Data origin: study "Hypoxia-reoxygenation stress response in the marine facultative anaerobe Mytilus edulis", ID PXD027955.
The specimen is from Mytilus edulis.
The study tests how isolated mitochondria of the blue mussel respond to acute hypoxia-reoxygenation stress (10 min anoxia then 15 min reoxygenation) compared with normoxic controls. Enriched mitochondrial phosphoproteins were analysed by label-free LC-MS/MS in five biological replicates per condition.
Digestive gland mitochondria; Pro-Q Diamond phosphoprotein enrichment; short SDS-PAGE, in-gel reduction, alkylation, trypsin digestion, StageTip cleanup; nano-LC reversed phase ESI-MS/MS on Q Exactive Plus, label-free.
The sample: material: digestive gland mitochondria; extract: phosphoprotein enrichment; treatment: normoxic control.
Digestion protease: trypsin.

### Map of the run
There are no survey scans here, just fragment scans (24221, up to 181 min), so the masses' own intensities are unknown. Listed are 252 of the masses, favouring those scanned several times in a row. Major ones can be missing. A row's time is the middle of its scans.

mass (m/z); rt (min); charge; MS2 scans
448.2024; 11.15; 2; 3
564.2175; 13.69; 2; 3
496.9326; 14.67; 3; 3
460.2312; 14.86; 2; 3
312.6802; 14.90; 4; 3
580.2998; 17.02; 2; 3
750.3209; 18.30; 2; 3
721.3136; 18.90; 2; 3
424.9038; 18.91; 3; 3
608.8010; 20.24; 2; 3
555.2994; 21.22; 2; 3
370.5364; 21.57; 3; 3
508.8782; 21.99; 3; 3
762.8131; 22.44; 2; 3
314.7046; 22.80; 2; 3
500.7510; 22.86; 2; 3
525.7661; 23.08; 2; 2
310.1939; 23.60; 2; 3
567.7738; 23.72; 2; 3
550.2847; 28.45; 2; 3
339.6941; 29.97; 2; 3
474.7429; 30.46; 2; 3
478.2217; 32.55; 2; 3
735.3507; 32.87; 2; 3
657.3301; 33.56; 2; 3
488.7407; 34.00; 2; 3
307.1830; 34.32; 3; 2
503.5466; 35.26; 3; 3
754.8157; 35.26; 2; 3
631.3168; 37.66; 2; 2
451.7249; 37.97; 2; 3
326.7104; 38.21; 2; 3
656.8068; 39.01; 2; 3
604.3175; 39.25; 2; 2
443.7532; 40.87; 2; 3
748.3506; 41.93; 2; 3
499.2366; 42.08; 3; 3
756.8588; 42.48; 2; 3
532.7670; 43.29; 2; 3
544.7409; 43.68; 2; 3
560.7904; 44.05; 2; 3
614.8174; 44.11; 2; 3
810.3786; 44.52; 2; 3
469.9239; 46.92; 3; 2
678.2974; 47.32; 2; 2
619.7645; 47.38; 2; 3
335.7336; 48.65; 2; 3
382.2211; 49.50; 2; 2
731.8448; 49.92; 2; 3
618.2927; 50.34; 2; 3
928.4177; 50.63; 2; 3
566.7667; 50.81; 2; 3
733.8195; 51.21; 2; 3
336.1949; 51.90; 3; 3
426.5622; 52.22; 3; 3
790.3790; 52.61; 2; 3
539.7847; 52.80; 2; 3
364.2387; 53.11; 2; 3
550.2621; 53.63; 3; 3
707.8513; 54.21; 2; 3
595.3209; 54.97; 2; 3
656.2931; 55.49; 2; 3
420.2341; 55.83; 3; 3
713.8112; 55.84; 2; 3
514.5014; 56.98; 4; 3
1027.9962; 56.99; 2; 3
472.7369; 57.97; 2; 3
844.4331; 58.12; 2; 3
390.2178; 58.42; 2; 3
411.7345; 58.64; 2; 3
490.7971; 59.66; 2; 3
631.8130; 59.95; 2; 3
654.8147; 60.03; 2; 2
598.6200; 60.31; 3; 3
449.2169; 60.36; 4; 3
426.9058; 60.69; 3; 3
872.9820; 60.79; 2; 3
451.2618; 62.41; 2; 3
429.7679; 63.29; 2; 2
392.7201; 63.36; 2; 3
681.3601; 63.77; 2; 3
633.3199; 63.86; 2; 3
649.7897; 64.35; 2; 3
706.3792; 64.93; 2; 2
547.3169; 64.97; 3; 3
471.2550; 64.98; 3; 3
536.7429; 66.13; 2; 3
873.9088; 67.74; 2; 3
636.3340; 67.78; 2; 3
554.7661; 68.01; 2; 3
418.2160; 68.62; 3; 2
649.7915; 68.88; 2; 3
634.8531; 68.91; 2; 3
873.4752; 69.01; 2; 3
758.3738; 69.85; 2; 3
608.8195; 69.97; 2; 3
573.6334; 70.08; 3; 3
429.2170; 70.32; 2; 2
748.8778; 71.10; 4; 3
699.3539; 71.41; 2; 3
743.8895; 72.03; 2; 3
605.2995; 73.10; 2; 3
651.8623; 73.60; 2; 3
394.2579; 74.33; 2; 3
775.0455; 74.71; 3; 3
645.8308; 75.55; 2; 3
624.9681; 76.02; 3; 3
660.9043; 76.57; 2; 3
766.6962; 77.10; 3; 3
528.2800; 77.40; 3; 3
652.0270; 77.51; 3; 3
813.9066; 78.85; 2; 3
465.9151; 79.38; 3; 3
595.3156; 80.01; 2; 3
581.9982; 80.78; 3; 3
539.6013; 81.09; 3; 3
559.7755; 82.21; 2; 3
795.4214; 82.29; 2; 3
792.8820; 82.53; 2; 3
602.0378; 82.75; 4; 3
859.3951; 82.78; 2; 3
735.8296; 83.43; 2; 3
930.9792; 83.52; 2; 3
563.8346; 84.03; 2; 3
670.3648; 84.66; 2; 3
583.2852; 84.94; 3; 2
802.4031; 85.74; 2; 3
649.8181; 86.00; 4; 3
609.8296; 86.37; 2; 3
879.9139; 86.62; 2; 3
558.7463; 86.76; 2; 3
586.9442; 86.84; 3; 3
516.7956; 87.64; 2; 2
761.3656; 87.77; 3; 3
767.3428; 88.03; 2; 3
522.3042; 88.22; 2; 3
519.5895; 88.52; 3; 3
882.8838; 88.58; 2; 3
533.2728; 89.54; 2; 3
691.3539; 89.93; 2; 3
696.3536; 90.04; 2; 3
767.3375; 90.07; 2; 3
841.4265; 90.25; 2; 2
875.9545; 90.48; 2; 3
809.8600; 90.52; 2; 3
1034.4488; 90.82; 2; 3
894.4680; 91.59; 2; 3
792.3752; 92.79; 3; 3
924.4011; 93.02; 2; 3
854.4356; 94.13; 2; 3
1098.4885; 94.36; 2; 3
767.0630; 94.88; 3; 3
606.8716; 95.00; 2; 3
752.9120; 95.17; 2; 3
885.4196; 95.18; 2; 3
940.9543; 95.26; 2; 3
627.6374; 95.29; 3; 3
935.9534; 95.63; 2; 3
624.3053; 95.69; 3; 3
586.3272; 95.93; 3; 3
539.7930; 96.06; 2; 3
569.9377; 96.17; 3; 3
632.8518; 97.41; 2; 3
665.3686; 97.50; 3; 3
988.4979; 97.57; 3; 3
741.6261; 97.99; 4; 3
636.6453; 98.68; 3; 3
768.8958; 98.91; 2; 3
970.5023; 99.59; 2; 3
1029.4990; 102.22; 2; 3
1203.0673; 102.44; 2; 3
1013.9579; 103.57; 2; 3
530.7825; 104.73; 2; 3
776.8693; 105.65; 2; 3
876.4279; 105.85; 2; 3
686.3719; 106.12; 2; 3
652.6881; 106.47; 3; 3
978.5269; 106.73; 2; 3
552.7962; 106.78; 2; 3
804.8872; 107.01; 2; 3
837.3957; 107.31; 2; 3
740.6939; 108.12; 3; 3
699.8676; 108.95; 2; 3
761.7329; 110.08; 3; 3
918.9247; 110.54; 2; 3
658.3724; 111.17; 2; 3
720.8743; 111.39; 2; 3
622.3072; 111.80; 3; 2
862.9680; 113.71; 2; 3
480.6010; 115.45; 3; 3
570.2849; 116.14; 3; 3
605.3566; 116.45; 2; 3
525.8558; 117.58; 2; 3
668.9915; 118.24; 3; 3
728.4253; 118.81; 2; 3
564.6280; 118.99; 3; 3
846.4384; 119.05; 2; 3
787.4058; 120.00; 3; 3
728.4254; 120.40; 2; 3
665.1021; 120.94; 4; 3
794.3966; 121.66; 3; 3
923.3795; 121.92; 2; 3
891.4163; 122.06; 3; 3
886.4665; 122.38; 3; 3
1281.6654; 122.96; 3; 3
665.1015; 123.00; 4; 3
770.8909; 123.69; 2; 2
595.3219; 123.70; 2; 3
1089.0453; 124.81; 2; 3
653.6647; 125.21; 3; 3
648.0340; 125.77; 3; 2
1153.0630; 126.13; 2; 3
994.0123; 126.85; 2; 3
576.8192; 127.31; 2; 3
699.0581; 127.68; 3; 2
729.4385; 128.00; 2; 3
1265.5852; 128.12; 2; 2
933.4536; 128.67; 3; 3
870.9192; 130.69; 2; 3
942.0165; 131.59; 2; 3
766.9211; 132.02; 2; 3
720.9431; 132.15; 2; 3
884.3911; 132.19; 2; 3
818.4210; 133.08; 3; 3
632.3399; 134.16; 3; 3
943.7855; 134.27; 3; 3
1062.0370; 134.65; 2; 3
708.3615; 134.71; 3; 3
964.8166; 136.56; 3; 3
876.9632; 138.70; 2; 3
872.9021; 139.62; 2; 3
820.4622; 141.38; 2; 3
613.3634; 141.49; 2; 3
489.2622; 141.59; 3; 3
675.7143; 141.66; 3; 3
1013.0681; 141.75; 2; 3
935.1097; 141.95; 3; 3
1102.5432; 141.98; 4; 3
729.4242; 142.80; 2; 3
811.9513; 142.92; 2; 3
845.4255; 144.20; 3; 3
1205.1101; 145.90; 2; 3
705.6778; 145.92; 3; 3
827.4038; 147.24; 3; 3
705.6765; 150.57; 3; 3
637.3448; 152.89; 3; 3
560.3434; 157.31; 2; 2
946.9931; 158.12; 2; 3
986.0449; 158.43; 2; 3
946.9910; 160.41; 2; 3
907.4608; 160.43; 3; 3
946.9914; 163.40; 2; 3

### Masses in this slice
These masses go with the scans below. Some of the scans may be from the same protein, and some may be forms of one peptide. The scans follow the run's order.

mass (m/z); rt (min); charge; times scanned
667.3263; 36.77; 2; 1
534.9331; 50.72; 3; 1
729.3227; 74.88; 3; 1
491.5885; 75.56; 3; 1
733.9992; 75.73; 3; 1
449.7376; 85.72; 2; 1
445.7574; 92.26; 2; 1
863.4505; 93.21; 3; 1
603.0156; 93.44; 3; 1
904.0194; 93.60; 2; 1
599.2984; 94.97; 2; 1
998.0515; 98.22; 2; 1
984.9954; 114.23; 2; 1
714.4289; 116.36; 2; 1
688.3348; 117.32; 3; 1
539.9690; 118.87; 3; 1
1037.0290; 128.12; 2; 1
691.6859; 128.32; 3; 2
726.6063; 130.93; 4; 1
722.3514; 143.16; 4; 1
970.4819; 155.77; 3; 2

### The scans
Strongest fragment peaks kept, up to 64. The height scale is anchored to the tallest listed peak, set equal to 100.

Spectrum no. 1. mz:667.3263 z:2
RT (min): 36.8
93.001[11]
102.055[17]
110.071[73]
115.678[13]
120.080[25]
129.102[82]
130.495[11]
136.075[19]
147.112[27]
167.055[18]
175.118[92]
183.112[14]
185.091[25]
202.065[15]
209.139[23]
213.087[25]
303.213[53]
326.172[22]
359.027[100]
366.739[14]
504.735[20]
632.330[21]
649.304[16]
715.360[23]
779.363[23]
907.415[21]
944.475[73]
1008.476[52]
Annotated peaks: 175.118 y1 +R, 303.213 y2 +K, 632.330 y5 +AEE, 779.363 y6 +M[+15.9949], 907.415 y7 +Q, 1008.476 y8 +T, 504.735 y8^2, 213.087 b2 +DP, 326.172 b3 +L, 944.475 y8-64, 185.091 a2, 102.055 imm. E
Potential peptides: {"DPLTQM[+15.9949]AEEKR": 0.99}

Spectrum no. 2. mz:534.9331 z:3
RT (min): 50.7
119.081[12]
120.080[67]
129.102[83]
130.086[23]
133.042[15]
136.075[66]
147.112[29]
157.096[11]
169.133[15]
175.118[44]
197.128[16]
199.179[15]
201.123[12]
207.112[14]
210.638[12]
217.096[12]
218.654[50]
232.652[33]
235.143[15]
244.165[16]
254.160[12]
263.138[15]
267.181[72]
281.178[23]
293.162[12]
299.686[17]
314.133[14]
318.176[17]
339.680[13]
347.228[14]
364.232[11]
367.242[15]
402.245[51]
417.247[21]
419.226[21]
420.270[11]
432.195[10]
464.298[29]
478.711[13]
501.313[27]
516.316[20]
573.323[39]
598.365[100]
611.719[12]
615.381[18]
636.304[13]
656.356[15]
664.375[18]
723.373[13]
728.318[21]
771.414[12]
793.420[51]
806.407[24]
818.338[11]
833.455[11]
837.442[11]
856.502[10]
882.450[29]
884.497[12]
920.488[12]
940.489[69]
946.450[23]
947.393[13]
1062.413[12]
Annotated peaks: 175.118 y1 +R, 402.245 y3 +IN, 501.313 y4 +V, 598.365 y5 +P, 299.686 y5^2, 364.232 b3 +LLH, 728.318 b6 +GM[+15.9949]C[+57.0215], 199.179 a2, 133.042 imm. C(cam), 136.075 imm. Y
Potential peptides: {"LLHGM[+15.9949]C[+57.0215]YNPVINR": 0.99}

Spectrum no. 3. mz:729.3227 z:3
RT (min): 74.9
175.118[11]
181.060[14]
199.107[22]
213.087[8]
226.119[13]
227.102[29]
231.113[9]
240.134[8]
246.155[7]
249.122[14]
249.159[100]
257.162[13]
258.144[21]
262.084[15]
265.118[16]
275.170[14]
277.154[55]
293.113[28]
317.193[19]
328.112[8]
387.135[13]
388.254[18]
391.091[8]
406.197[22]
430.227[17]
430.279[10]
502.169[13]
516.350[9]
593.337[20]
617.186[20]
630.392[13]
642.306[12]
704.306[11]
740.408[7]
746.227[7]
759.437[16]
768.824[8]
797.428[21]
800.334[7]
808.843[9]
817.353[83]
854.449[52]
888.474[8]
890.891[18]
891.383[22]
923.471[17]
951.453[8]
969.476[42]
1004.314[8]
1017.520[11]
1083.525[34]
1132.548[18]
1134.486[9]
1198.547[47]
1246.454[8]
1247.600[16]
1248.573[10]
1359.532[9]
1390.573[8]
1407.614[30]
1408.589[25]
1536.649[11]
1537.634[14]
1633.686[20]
Annotated peaks: 275.170 y2 +QK, 388.254 y3 +L, 516.350 y4 +K, 630.392 y5 +N, 759.437 y6 +E, 888.474 y7 +E, 1017.520 y8 +E, 1132.548 y9 +D, 1407.614 y11 +C[+57.0215]D, 704.306 y11^2, 1536.649 y12 +E, 768.824 y12^2, 1633.686 y13 +P, 817.353 y13^2, 890.891 y14^2 +F, 277.154 b2 +IY, 406.197 b3 +E, 257.162 y2-18, 258.144 y2-17, 1390.573 y11-17, 808.843 y13-17^2, 249.159 a2, 199.107 int PE-28, 227.102 int PE, 265.118 int YE-28, 293.113 int YE, 387.135 int PEC[+57.0215], 391.091 int C[+57.0215]DD, 617.186 int PEC[+57.0215]DD, 746.227 int PEC[+57.0215]DDE
Potential peptides: {"IYEFPEC[+57.0215]DDEEENKLQK": 0.99}

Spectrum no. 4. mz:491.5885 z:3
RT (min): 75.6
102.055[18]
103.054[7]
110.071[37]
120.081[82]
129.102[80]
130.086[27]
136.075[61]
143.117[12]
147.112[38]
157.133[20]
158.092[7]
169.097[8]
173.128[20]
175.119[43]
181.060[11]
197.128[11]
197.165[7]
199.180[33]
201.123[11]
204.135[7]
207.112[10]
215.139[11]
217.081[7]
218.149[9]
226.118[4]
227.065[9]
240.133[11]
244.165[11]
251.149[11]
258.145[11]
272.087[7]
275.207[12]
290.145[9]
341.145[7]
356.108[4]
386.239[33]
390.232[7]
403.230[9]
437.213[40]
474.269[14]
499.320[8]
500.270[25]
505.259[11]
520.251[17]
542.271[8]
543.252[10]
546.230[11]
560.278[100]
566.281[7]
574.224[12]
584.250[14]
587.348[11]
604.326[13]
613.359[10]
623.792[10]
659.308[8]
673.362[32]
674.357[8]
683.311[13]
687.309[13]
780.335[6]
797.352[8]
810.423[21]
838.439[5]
Annotated peaks: 175.119 y1 +R, 560.278 y5, 673.362 y6 +L, 810.423 y7 +H, 566.281 y10^2 +SSF, 623.792 y11^2 +D, 158.092 y1-17, 542.271 y5-18, 543.252 y5-17, 199.180 a2, 110.071 imm. H, 120.081 imm. F
Potential peptides: {"ILDSSFHLPSSNR": 0.99}

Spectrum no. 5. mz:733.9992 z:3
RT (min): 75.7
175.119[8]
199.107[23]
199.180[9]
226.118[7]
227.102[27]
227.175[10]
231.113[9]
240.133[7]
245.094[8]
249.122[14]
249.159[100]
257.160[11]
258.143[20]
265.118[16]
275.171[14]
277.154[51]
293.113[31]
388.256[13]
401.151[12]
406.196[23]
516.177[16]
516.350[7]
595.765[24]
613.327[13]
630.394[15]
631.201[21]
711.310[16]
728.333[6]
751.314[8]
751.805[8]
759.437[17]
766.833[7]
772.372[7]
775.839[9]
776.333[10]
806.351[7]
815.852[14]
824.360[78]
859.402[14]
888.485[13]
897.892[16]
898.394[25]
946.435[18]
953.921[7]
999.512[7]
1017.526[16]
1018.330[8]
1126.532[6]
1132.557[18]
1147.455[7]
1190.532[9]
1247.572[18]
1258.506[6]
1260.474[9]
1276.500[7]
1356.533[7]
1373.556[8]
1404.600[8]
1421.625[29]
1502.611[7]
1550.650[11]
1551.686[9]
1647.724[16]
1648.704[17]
Against scan 3, the neutral mass is about 14.03 Da heavier. Recurring here: scan 3's y2, y3, y4, y5, y6, y7, y8 and y9. Moved by the same mass, divided by the ion's charge: that scan's y11 to 1421.625, y11^2 to 711.310, y12 to 1550.650, y12^2 to 775.839, y13 to 1647.724.
Annotated peaks: 275.171 y2 +QK, 388.256 y3 +L, 516.350 y4 +K, 630.394 y5 +N, 759.437 y6 +E, 888.485 y7 +E, 1017.526 y8 +E, 1132.557 y9 +D, 1247.572 y10 +D, 1421.625 y11 +C[+71.0371], 711.310 y11^2, 1550.650 y12 +E, 775.839 y12^2, 1647.724 y13 +P, 824.360 y13^2, 897.892 y14^2 +F, 277.154 b2 +IY, 406.196 b3 +E, 257.160 y2-18, 258.143 y2-17, 999.512 y8-18, 1404.600 y11-17, 766.833 y12-18^2, 815.852 y13-17^2, 953.921 y15-17^2, 249.159 a2, 728.333 prec-17^3, 199.107 int PE-28, 227.102 int PE, 265.118 int YE-28, 293.113 int YE, 401.151 int PEC[+71.0371], 516.177 int PEC[+71.0371]D, 631.201 int PEC[+71.0371]DD, 898.394 y14^2+i
Potential peptides: {"IYEFPEC[+71.0371]DDEEENKLQK": 0.90}

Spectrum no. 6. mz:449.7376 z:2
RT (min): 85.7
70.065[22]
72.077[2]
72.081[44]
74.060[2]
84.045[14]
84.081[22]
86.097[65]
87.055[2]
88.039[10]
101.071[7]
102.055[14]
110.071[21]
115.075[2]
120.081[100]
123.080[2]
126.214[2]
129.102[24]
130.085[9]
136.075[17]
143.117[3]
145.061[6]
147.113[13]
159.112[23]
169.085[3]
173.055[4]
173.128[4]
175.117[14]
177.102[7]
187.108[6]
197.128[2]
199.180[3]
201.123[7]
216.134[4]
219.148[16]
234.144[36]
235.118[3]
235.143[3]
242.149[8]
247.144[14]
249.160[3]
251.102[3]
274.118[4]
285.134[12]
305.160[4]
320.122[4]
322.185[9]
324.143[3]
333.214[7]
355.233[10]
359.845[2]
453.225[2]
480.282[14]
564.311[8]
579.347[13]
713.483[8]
Annotated peaks: 147.113 y1 +K, 234.144 y2 +S, 333.214 y3 +V, 480.282 y4 +F, 579.347 y5 +V, 173.055 b2 +DG, 320.122 b3 +F, 129.102 y1-18, 130.085 y1-17, 216.134 y2-18, 88.039 a1, 145.061 a2, 72.081 imm. V, 84.081 imm. K-17, 120.081 imm. F
Potential peptides: {"DGFVFVSK": 0.99}

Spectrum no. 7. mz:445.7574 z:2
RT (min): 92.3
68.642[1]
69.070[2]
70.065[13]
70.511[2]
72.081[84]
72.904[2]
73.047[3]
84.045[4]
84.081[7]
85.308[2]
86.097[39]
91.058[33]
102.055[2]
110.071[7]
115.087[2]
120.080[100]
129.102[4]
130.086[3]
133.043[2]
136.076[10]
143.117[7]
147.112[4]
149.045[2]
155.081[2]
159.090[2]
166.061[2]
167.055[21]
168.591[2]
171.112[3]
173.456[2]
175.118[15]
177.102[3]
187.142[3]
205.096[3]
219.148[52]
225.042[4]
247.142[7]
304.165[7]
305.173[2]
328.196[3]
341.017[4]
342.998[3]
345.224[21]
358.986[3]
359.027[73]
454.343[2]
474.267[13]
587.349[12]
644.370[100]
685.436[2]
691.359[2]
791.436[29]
Annotated peaks: 175.118 y1 +R, 345.224 y3 +GL, 474.267 y4 +E, 587.349 y5 +L, 644.370 y6 +G, 791.436 y7 +F, 247.142 b2 +VF, 304.165 b3 +G, 328.196 y3-17, 219.148 a2, 143.117 int GL-28, 171.112 int GL, 177.102 int FG-28, 205.096 int FG, 72.081 imm. V, 84.045 imm. E-18, 86.097 imm. L/I, 102.055 imm. E, 120.080 imm. F
Potential peptides: {"VFGLEGLR": 0.99}

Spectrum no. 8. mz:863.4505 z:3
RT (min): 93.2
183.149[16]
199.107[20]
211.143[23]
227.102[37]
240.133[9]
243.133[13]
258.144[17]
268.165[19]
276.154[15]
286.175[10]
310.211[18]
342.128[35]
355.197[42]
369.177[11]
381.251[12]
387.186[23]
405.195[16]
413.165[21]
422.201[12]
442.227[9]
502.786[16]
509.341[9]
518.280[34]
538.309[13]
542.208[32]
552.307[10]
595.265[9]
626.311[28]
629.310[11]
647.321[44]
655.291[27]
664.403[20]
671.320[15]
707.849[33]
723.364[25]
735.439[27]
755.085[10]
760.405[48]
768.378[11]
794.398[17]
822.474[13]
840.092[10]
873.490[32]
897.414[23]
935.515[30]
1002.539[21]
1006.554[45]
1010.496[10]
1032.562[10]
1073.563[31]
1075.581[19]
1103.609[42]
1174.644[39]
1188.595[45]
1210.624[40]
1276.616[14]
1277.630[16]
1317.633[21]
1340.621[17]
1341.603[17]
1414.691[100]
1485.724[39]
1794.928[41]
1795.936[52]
Annotated peaks: 276.154 y2 +EK, 405.195 y3 +E, 518.280 y4 +I, 647.321 y5 +E, 760.405 y6 +I, 873.490 y7 +I, 1002.539 y8 +E, 1073.563 y9 +A, 1188.595 y10 +D, 1317.633 y11 +E, 1414.691 y12 +P, 707.849 y12^2, 1485.724 y13 +A, 1794.928 y16 +PLV, 1210.624 y22^2, 794.398 b8, 1103.609 b11 +PLV, 552.307 b11^2, 1174.644 b12 +A, 258.144 y2-18, 387.186 y3-18, 629.310 y5-18, 422.201 b5-18, 183.149 int PL-28, 199.107 int PE-28, 211.143 int PL, 227.102 int PE, 243.133 int EI, 268.165 int VAP, 310.211 int PLV, 342.128 int PED, 355.197 int PEK, 369.177 int PPSS, 381.251 int PLVA, 413.165 int APED, 442.227 int SPEK, 542.208 int PEDAE, 595.265 int PPSSPE, 626.311 int PSSPEK, 655.291 int PEDAEI, 664.403 int PEKPLV, 1795.936 y16+i
Potential peptides: {"APPSSPEKPLVAPEDAEIIEIEEK": 0.99}

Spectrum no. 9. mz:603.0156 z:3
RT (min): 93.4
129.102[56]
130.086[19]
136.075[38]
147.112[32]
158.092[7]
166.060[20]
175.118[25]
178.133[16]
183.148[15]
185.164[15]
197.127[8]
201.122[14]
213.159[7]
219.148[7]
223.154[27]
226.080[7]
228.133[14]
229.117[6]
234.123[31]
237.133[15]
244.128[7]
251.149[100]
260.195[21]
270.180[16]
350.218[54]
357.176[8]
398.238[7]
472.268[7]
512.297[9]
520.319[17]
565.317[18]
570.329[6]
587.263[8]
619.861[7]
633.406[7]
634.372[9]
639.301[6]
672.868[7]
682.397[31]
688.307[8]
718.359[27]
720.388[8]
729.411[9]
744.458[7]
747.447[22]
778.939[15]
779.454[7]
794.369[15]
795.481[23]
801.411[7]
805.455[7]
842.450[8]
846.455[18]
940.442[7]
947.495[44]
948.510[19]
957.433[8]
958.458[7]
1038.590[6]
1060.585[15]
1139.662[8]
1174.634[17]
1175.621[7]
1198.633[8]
Annotated peaks: 147.112 y1 +K, 260.195 y2 +L, 718.359 y6, 846.455 y7 +K, 947.495 y8 +T, 1060.585 y9 +I, 1174.634 y10 +N, 672.868 y12^2 +GL, 729.411 y13^2 +L, 778.939 y14^2 +V, 565.317 y15^3 +H, 251.149 b2 +LH, 350.218 b3 +V, 520.319 b5 +LG, 633.406 b6 +L, 747.447 b7 +N, 129.102 y1-18, 130.086 y1-17, 223.154 a2, 185.164 int VL-28, 201.122 int EV-28, 213.159 int VL, 228.133 int LN, 229.117 int EV, 237.133 int HV, 244.128 int KD, 270.180 int VLG, 398.238 int LGLN
Potential peptides: {"LHVLGLNITKDDEVLK": 0.99}

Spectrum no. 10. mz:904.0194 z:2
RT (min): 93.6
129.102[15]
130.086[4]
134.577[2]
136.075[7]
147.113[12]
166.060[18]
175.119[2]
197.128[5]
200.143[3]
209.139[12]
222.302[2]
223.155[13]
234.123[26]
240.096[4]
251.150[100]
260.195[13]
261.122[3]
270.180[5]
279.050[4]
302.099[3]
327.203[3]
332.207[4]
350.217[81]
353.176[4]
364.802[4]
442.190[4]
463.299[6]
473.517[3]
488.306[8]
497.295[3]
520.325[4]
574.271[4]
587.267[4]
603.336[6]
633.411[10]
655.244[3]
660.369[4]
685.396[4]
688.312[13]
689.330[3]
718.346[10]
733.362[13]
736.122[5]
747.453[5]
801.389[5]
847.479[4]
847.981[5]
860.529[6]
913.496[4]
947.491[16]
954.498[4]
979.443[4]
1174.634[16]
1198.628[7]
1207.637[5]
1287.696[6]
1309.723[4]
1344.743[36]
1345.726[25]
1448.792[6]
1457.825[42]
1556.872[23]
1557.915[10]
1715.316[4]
Same neutral mass as scan 9, in a different charge state and at about the same time. The peaks in common include scan 9's b3, b5, b6, b7, y1, y2, y8 and y10.
Annotated peaks: 147.113 y1 +K, 260.195 y2 +L, 488.306 y4 +EV, 603.336 y5 +D, 947.491 y8 +TKD, 1174.634 y10 +NI, 1287.696 y11 +L, 1344.743 y12 +G, 1457.825 y13 +L, 1556.872 y14 +V, 847.479 y15^2 +H, 251.150 b2 +LH, 350.217 b3 +V, 463.299 b4 +L, 520.325 b5 +G, 633.411 b6 +L, 747.453 b7 +N, 860.529 b8 +I, 660.369 b12^2, 1448.792 b13 +E, 129.102 y1-18, 130.086 y1-17, 332.207 b3-18, 223.155 a2, 270.180 int VLG, 847.981 y15^2+i
Potential peptides: {"LHVLGLNITKDDEVLK": 0.99}

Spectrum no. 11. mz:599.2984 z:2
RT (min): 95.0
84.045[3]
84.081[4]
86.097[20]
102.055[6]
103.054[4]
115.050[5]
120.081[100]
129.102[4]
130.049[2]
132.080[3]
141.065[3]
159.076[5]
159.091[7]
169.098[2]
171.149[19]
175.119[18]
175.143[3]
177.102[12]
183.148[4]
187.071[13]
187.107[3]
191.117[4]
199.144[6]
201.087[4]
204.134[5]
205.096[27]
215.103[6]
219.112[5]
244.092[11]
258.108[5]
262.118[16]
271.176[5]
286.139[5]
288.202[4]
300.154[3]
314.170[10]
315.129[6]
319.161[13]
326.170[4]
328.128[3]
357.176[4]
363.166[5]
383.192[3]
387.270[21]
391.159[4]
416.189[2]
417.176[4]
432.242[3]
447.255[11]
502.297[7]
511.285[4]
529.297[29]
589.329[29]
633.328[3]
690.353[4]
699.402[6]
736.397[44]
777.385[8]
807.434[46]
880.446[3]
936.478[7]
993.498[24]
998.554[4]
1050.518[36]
Annotated peaks: 175.119 y1 +R, 288.202 y2 +L, 387.270 y3 +V, 502.297 y4 +D, 589.329 y5 +S, 736.397 y6 +F, 807.434 y7 +A, 936.478 y8 +E, 993.498 y9 +G, 1050.518 y10 +G, 205.096 b2 +FG, 262.118 b3 +G, 391.159 b4 +E, 271.176 y2-17, 177.102 a2, 363.166 a4, 115.050 int GG, 159.076 int GE-28, 187.071 int GE, 187.107 int DV-28, 191.117 int AF-28, 201.087 int EA, 215.103 int DV, 219.112 int AF, 244.092 int GGE, 258.108 int GEA, 315.129 int GGEA, 84.045 imm. E-18, 86.097 imm. L/I, 102.055 imm. E, 120.081 imm. F
Potential peptides: {"FGGEAFSDVLR": 0.99}
Likely co-fragmented peptide: VVDALGIPIDGK [z=2] - 199.144 b2, 204.134 y2, 314.170 b3, 319.161 y3, 432.242 y4, 529.297 y5, 699.402 y7, 998.554 y10

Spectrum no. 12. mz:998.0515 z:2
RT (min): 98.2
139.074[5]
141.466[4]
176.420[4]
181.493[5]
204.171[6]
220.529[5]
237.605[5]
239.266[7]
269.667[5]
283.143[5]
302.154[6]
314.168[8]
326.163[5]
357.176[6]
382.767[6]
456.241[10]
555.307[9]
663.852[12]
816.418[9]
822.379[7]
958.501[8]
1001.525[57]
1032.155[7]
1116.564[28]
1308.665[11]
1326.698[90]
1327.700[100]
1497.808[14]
Annotated peaks: nothing assigned
Potential peptides: no reliable match

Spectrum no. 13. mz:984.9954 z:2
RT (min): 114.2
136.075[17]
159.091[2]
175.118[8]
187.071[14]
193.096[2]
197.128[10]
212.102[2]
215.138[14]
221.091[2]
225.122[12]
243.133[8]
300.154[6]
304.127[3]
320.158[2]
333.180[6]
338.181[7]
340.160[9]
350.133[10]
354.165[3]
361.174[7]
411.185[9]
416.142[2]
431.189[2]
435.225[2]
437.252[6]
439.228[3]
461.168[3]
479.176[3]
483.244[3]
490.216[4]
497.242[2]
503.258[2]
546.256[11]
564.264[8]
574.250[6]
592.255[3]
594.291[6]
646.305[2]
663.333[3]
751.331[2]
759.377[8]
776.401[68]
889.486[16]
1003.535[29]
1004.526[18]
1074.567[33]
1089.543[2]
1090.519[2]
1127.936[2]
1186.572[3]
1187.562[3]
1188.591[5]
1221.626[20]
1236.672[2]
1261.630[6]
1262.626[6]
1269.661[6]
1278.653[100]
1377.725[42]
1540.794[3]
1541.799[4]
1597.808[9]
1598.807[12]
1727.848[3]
Annotated peaks: 175.118 y1 +R, 338.181 y2 +Y, 437.252 y3 +V, 776.401 y6 +PNQ, 889.486 y7 +L, 1003.535 y8 +N, 1074.567 y9 +A, 1221.626 y10 +F, 1278.653 y11 +G, 1377.725 y12 +V, 1540.794 y13 +Y, 1597.808 y14 +G, 243.133 b2 +EL, 592.255 b5 +EGY, 759.377 y6-17, 1261.630 y11-17, 225.122 b2-18, 354.165 b3-18, 411.185 b4-18, 574.250 b5-18, 215.138 a2, 564.264 a5, 187.071 int EG, 193.096 int GY-28, 212.102 int PN, 221.091 int GY, 300.154 int LEG, 320.158 int GYV, 340.160 int PNQ, 350.133 int EGY, 439.228 int NLPN, 136.075 imm. Y, 1262.626 y11-17+i, 1541.799 y13+i, 1598.807 y14+i
Potential peptides: {"ELEGYVGFANLPNQVYR": 0.99}

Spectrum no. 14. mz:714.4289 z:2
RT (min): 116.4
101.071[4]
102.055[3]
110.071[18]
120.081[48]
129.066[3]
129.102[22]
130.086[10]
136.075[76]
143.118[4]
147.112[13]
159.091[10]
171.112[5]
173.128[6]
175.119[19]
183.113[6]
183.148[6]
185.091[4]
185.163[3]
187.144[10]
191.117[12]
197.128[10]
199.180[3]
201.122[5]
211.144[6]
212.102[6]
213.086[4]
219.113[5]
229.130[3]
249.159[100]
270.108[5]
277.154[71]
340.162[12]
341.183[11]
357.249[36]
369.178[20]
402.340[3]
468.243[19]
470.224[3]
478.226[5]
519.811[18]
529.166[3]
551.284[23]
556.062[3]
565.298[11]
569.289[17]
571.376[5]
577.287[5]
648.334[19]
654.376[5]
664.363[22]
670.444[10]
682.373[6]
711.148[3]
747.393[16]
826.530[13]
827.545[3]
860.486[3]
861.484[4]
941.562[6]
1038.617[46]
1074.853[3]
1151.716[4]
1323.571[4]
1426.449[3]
Annotated peaks: 147.112 y1 +K, 357.249 y3 +PI, 571.376 y5 +TI, 670.444 y6 +V, 826.530 y8 +GV, 941.562 y9 +D, 1038.617 y10 +P, 519.811 y10^2, 1151.716 y11 +I, 277.154 b2 +YL, 129.102 y1-18, 130.086 y1-17, 249.159 a2, 173.128 int VT-28, 183.113 int VT-18, 183.148 int IP-28, 185.091 int PD-28, 201.122 int VT, 211.144 int IP, 213.086 int PD, 270.108 int PDG, 369.178 int PDGV, 468.243 int PDGVV, 569.289 int PDGVVT, 136.075 imm. Y
Potential peptides: {"YLIPDGVVTIPIK": 0.99}

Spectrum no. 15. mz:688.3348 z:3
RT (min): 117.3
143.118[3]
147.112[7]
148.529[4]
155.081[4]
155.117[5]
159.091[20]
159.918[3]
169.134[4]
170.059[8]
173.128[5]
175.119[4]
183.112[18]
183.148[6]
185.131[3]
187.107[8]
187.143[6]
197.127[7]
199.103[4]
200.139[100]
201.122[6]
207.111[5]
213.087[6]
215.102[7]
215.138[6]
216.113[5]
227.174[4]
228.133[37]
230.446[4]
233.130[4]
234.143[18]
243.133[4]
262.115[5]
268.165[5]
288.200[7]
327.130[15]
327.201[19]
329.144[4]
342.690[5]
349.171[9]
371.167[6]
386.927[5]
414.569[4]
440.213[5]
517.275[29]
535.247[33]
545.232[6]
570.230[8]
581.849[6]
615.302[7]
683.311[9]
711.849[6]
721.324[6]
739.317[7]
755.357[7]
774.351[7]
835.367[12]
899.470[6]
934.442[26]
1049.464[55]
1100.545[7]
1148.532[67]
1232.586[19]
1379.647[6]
Annotated peaks: nothing assigned
Potential peptides: no reliable match

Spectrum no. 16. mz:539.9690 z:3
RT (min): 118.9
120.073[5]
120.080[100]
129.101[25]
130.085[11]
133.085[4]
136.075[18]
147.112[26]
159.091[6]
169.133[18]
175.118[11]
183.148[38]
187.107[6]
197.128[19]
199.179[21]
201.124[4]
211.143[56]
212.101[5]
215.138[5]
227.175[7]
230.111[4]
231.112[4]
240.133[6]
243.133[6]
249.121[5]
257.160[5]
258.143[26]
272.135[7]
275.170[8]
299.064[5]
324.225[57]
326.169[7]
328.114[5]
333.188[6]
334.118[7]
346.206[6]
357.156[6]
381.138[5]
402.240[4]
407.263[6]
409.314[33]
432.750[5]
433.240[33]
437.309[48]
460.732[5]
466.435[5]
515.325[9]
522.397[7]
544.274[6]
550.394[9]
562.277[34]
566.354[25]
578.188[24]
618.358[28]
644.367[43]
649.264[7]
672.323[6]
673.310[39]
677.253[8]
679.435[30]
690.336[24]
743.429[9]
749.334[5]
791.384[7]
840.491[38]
Annotated peaks: nothing assigned
Potential peptides: unassigned
Part of the spectrum fits: LPLIIEFTQESAQK [z=3] - 147.112 y1, 211.143 b2, 275.170 y2, 324.225 b3, 346.206 y3, 433.240 y4, 437.309 b4, 550.394 b5, 679.435 b6, 791.384 y7

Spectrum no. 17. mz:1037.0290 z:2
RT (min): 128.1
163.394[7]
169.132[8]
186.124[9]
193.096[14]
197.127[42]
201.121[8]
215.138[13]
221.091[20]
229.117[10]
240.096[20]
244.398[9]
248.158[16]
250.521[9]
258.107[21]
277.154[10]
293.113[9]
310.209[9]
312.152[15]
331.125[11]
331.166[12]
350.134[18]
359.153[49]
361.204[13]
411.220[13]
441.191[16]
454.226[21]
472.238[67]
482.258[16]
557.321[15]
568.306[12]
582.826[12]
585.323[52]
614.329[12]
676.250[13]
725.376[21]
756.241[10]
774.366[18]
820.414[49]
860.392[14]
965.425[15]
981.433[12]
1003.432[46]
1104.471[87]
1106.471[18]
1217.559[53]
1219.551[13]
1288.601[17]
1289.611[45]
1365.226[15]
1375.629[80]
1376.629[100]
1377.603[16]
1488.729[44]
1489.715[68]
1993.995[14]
Annotated peaks: 248.158 y2 +TK, 411.220 y3 +Y, 482.258 y4 +A, 774.366 y6 +YE, 1003.432 y9 +GGD, 1104.471 y10 +T, 1217.559 y11 +I, 1288.601 y12 +A, 1375.629 y13 +S, 1488.729 y14 +I, 215.138 b2 +LT, 472.238 b4 +EQ, 585.323 b5 +L, 197.127 b2-18, 454.226 b4-18, 201.121 int IS, 240.096 int EQ-18, 258.107 int EQ, 293.113 int YE, 331.125 int TGGD, 359.153 int TEQ, 1376.629 y13+i
Potential peptides: {"LTEQLISAITGGDYEAYTK": 0.90}

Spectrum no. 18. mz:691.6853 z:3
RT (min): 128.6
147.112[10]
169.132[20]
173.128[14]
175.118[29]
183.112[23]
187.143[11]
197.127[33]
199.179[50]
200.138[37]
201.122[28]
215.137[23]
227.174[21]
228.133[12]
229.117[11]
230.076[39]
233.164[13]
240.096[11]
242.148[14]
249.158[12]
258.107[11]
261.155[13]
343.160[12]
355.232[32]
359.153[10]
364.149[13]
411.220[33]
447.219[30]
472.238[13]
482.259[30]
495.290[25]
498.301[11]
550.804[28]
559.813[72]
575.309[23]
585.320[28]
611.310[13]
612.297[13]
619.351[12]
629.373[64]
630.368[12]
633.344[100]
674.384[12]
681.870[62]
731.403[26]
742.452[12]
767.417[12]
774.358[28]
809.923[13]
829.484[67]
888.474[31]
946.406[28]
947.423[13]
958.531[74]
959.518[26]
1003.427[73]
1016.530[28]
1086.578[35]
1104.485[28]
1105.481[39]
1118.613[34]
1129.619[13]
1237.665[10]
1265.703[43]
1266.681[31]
The same neutral mass as scan 17, in a different charge state and at about the same time. Recurring here: that scan's b2, b4, b5, y3, y4, y6, y9 and y10.
Annotated peaks: 147.112 y1 +K, 411.220 y3 +YT, 482.259 y4 +A, 774.358 y6 +YE, 946.406 y8 +GD, 1003.427 y9 +G, 1104.485 y10 +T, 215.137 b2 +LT, 472.238 b4 +EQ, 585.320 b5 +L, 197.127 b2-18, 767.417 b7-18, 187.143 a2, 230.076 int GGD, 355.232 int QLI, 359.153 int TEQ, 364.149 int YEA
Potential peptides: {"LTEQLISAITGGDYEAYTK": 0.99}

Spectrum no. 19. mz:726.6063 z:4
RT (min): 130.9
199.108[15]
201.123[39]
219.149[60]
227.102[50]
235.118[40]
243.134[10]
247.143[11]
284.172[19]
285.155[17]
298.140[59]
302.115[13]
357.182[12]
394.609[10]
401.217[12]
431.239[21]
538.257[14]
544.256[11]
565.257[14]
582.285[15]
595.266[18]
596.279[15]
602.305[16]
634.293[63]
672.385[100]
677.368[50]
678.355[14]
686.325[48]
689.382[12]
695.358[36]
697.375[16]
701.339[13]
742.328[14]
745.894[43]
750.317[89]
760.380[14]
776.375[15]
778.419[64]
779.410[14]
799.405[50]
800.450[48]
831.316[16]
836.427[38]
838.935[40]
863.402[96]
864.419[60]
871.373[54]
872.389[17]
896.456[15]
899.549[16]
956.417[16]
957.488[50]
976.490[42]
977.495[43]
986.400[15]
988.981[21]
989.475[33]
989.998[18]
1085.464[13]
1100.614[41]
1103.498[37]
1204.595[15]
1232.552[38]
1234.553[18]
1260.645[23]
Annotated peaks: 284.172 y2 +HK, 431.239 y3 +F, 750.317 y6 +GM[+15.9949]D, 863.402 y7 +I, 976.490 y8 +I, 602.305 y10^2 +NL, 1260.645 y11 +G, 247.143 b2 +FV, 596.279 b5 +DPH, 695.358 b6 +V, 956.417 b8 +TC[+57.0215], 1103.498 b9 +F, 1232.552 b10 +E, 686.325 y6-64, 799.405 y7-64, 678.355 y12-18^2, 219.149 a2, 285.155 int LGN, 298.140 int PEA, 582.285 int PEALGN, 595.266 int PHVTC[+57.0215], 742.328 int PHVTC[+57.0215]F, 977.495 y8+i
Potential peptides: {"FVDPHVTC[+57.0215]FEPEALGNLIIGM[+15.9949]DFHK selected as M+1": 0.90, "FVDPHVTC[+57.0215]FEPEALGN[+0.9840]LIIGM[+15.9949]DFHK": 0.10}
The extra dalton could be deamidation or an isotope peak.

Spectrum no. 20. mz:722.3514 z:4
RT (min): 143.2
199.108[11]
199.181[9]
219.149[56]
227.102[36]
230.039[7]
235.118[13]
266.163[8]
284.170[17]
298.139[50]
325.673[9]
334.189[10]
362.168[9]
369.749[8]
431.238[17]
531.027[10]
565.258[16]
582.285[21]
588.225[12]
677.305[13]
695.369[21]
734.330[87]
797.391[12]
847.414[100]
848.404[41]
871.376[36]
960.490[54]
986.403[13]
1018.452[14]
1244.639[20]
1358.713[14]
Annotated peaks: 284.170 y2 +HK, 431.238 y3 +F, 677.305 y5 +MD, 734.330 y6 +G, 847.414 y7 +I, 960.490 y8 +I, 1244.639 y11 +GNL, 362.168 b3 +FVD, 219.149 a2, 199.108 int EP-28, 227.102 int EP, 235.118 int PH, 298.139 int PEA, 334.189 int PHV, 582.285 int PEALGN
Potential peptides: {"FVDPHVTC[+57.0215]FEPEALGNLIIGMDFHK": 0.90}

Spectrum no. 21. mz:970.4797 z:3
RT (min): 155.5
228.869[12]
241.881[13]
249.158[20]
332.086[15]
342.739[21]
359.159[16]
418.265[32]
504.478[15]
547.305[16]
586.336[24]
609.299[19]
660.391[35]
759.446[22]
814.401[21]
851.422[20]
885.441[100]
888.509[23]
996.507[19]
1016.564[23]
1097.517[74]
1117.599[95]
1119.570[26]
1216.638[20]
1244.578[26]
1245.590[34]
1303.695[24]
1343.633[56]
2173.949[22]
Annotated peaks: nothing assigned
Potential peptides: unassigned
Part of the spectrum fits: YLSIHAEAPDFVDM[+15.9949]SVTQEVLETGIK [z=3] - 418.265 y4, 547.305 y5, 660.391 y6, 885.441 b8, 888.509 y8, 1016.564 y9

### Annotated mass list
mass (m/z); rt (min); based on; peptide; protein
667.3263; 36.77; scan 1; DPLTQM[+15.9949]AEEKR; SEPT7 (A0A8S3TVI5)
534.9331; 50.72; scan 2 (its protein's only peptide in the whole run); LLHGM[+15.9949]C[+57.0215]YNPVINR; Ubiquinone biosynthesis O-methyltransferase, mitochondrial (A0A8S3UE40) (rests on one peptide)
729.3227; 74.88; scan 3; IYEFPEC[+57.0215]DDEEENKLQK; SEPT7 (A0A8S3TVI5)
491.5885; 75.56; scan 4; ILDSSFHLPSSNR; Sulfurtransferase (A0A8S3QBF6)
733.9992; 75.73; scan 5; IYEFPEC[+71.0371]DDEEENKLQK; SEPT7 (A0A8S3TVI5)
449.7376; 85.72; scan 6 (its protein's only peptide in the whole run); DGFVFVSK; Autophagy-related protein 27 (A0A8S3UVA6) (rests on one peptide)
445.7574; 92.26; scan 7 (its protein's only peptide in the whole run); VFGLEGLR; BetA (A0A8S3Q1Y0) (rests on one peptide)
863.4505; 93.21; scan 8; APPSSPEKPLVAPEDAEIIEIEEK; AQP4 (A0A8S3TG22)
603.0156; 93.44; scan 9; LHVLGLNITKDDEVLK; E1.1.1.30 (A0A8S3QE46)
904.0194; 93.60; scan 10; LHVLGLNITKDDEVLK; E1.1.1.30 (A0A8S3QE46)
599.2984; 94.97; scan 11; FGGEAFSDVLR; E1.1.1.30 (A0A8S3QE46)
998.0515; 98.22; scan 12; no label; -
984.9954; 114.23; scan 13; ELEGYVGFANLPNQVYR; SEPT7 (A0A8S3TVI5)
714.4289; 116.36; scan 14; YLIPDGVVTIPIK; MACPF domain-containing protein (A0A8S3VGB3)
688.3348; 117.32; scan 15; no label; -
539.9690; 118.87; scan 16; no label; -
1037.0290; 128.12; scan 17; LTEQLISAITGGDYEAYTK; calcium/calmodulin-dependent protein kinase (A0A8S3SJZ9)
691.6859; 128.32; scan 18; LTEQLISAITGGDYEAYTK; calcium/calmodulin-dependent protein kinase (A0A8S3SJZ9)
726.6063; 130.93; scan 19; FVDPHVTC[+57.0215]FEPEALGNLIIGM[+15.9949]DFHK selected as M+1; calcium/calmodulin-dependent protein kinase (A0A8S3SJZ9)
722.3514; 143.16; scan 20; FVDPHVTC[+57.0215]FEPEALGNLIIGMDFHK; calcium/calmodulin-dependent protein kinase (A0A8S3SJZ9)
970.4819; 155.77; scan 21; no label; -

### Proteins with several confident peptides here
- Scans 1, 3, 5 and 13: 3 peptides of SEPT7 (MEDL_45425, A0A8S3TVI5). These scans cover residues 217-233, 413-429 and 523-533 of its 625 residues.
- Scans 9, 10 and 11: 2 peptides of E1.1.1.30 (MEDL_7977, A0A8S3QE46). These scans cover residues 65-80 and 171-181 of its 317 residues.
- Scans 17, 18, 19 and 20: 2 peptides of calcium/calmodulin-dependent protein kinase (MEDL_34569, A0A8S3SJZ9). These scans cover residues 311-354 of its 570 residues.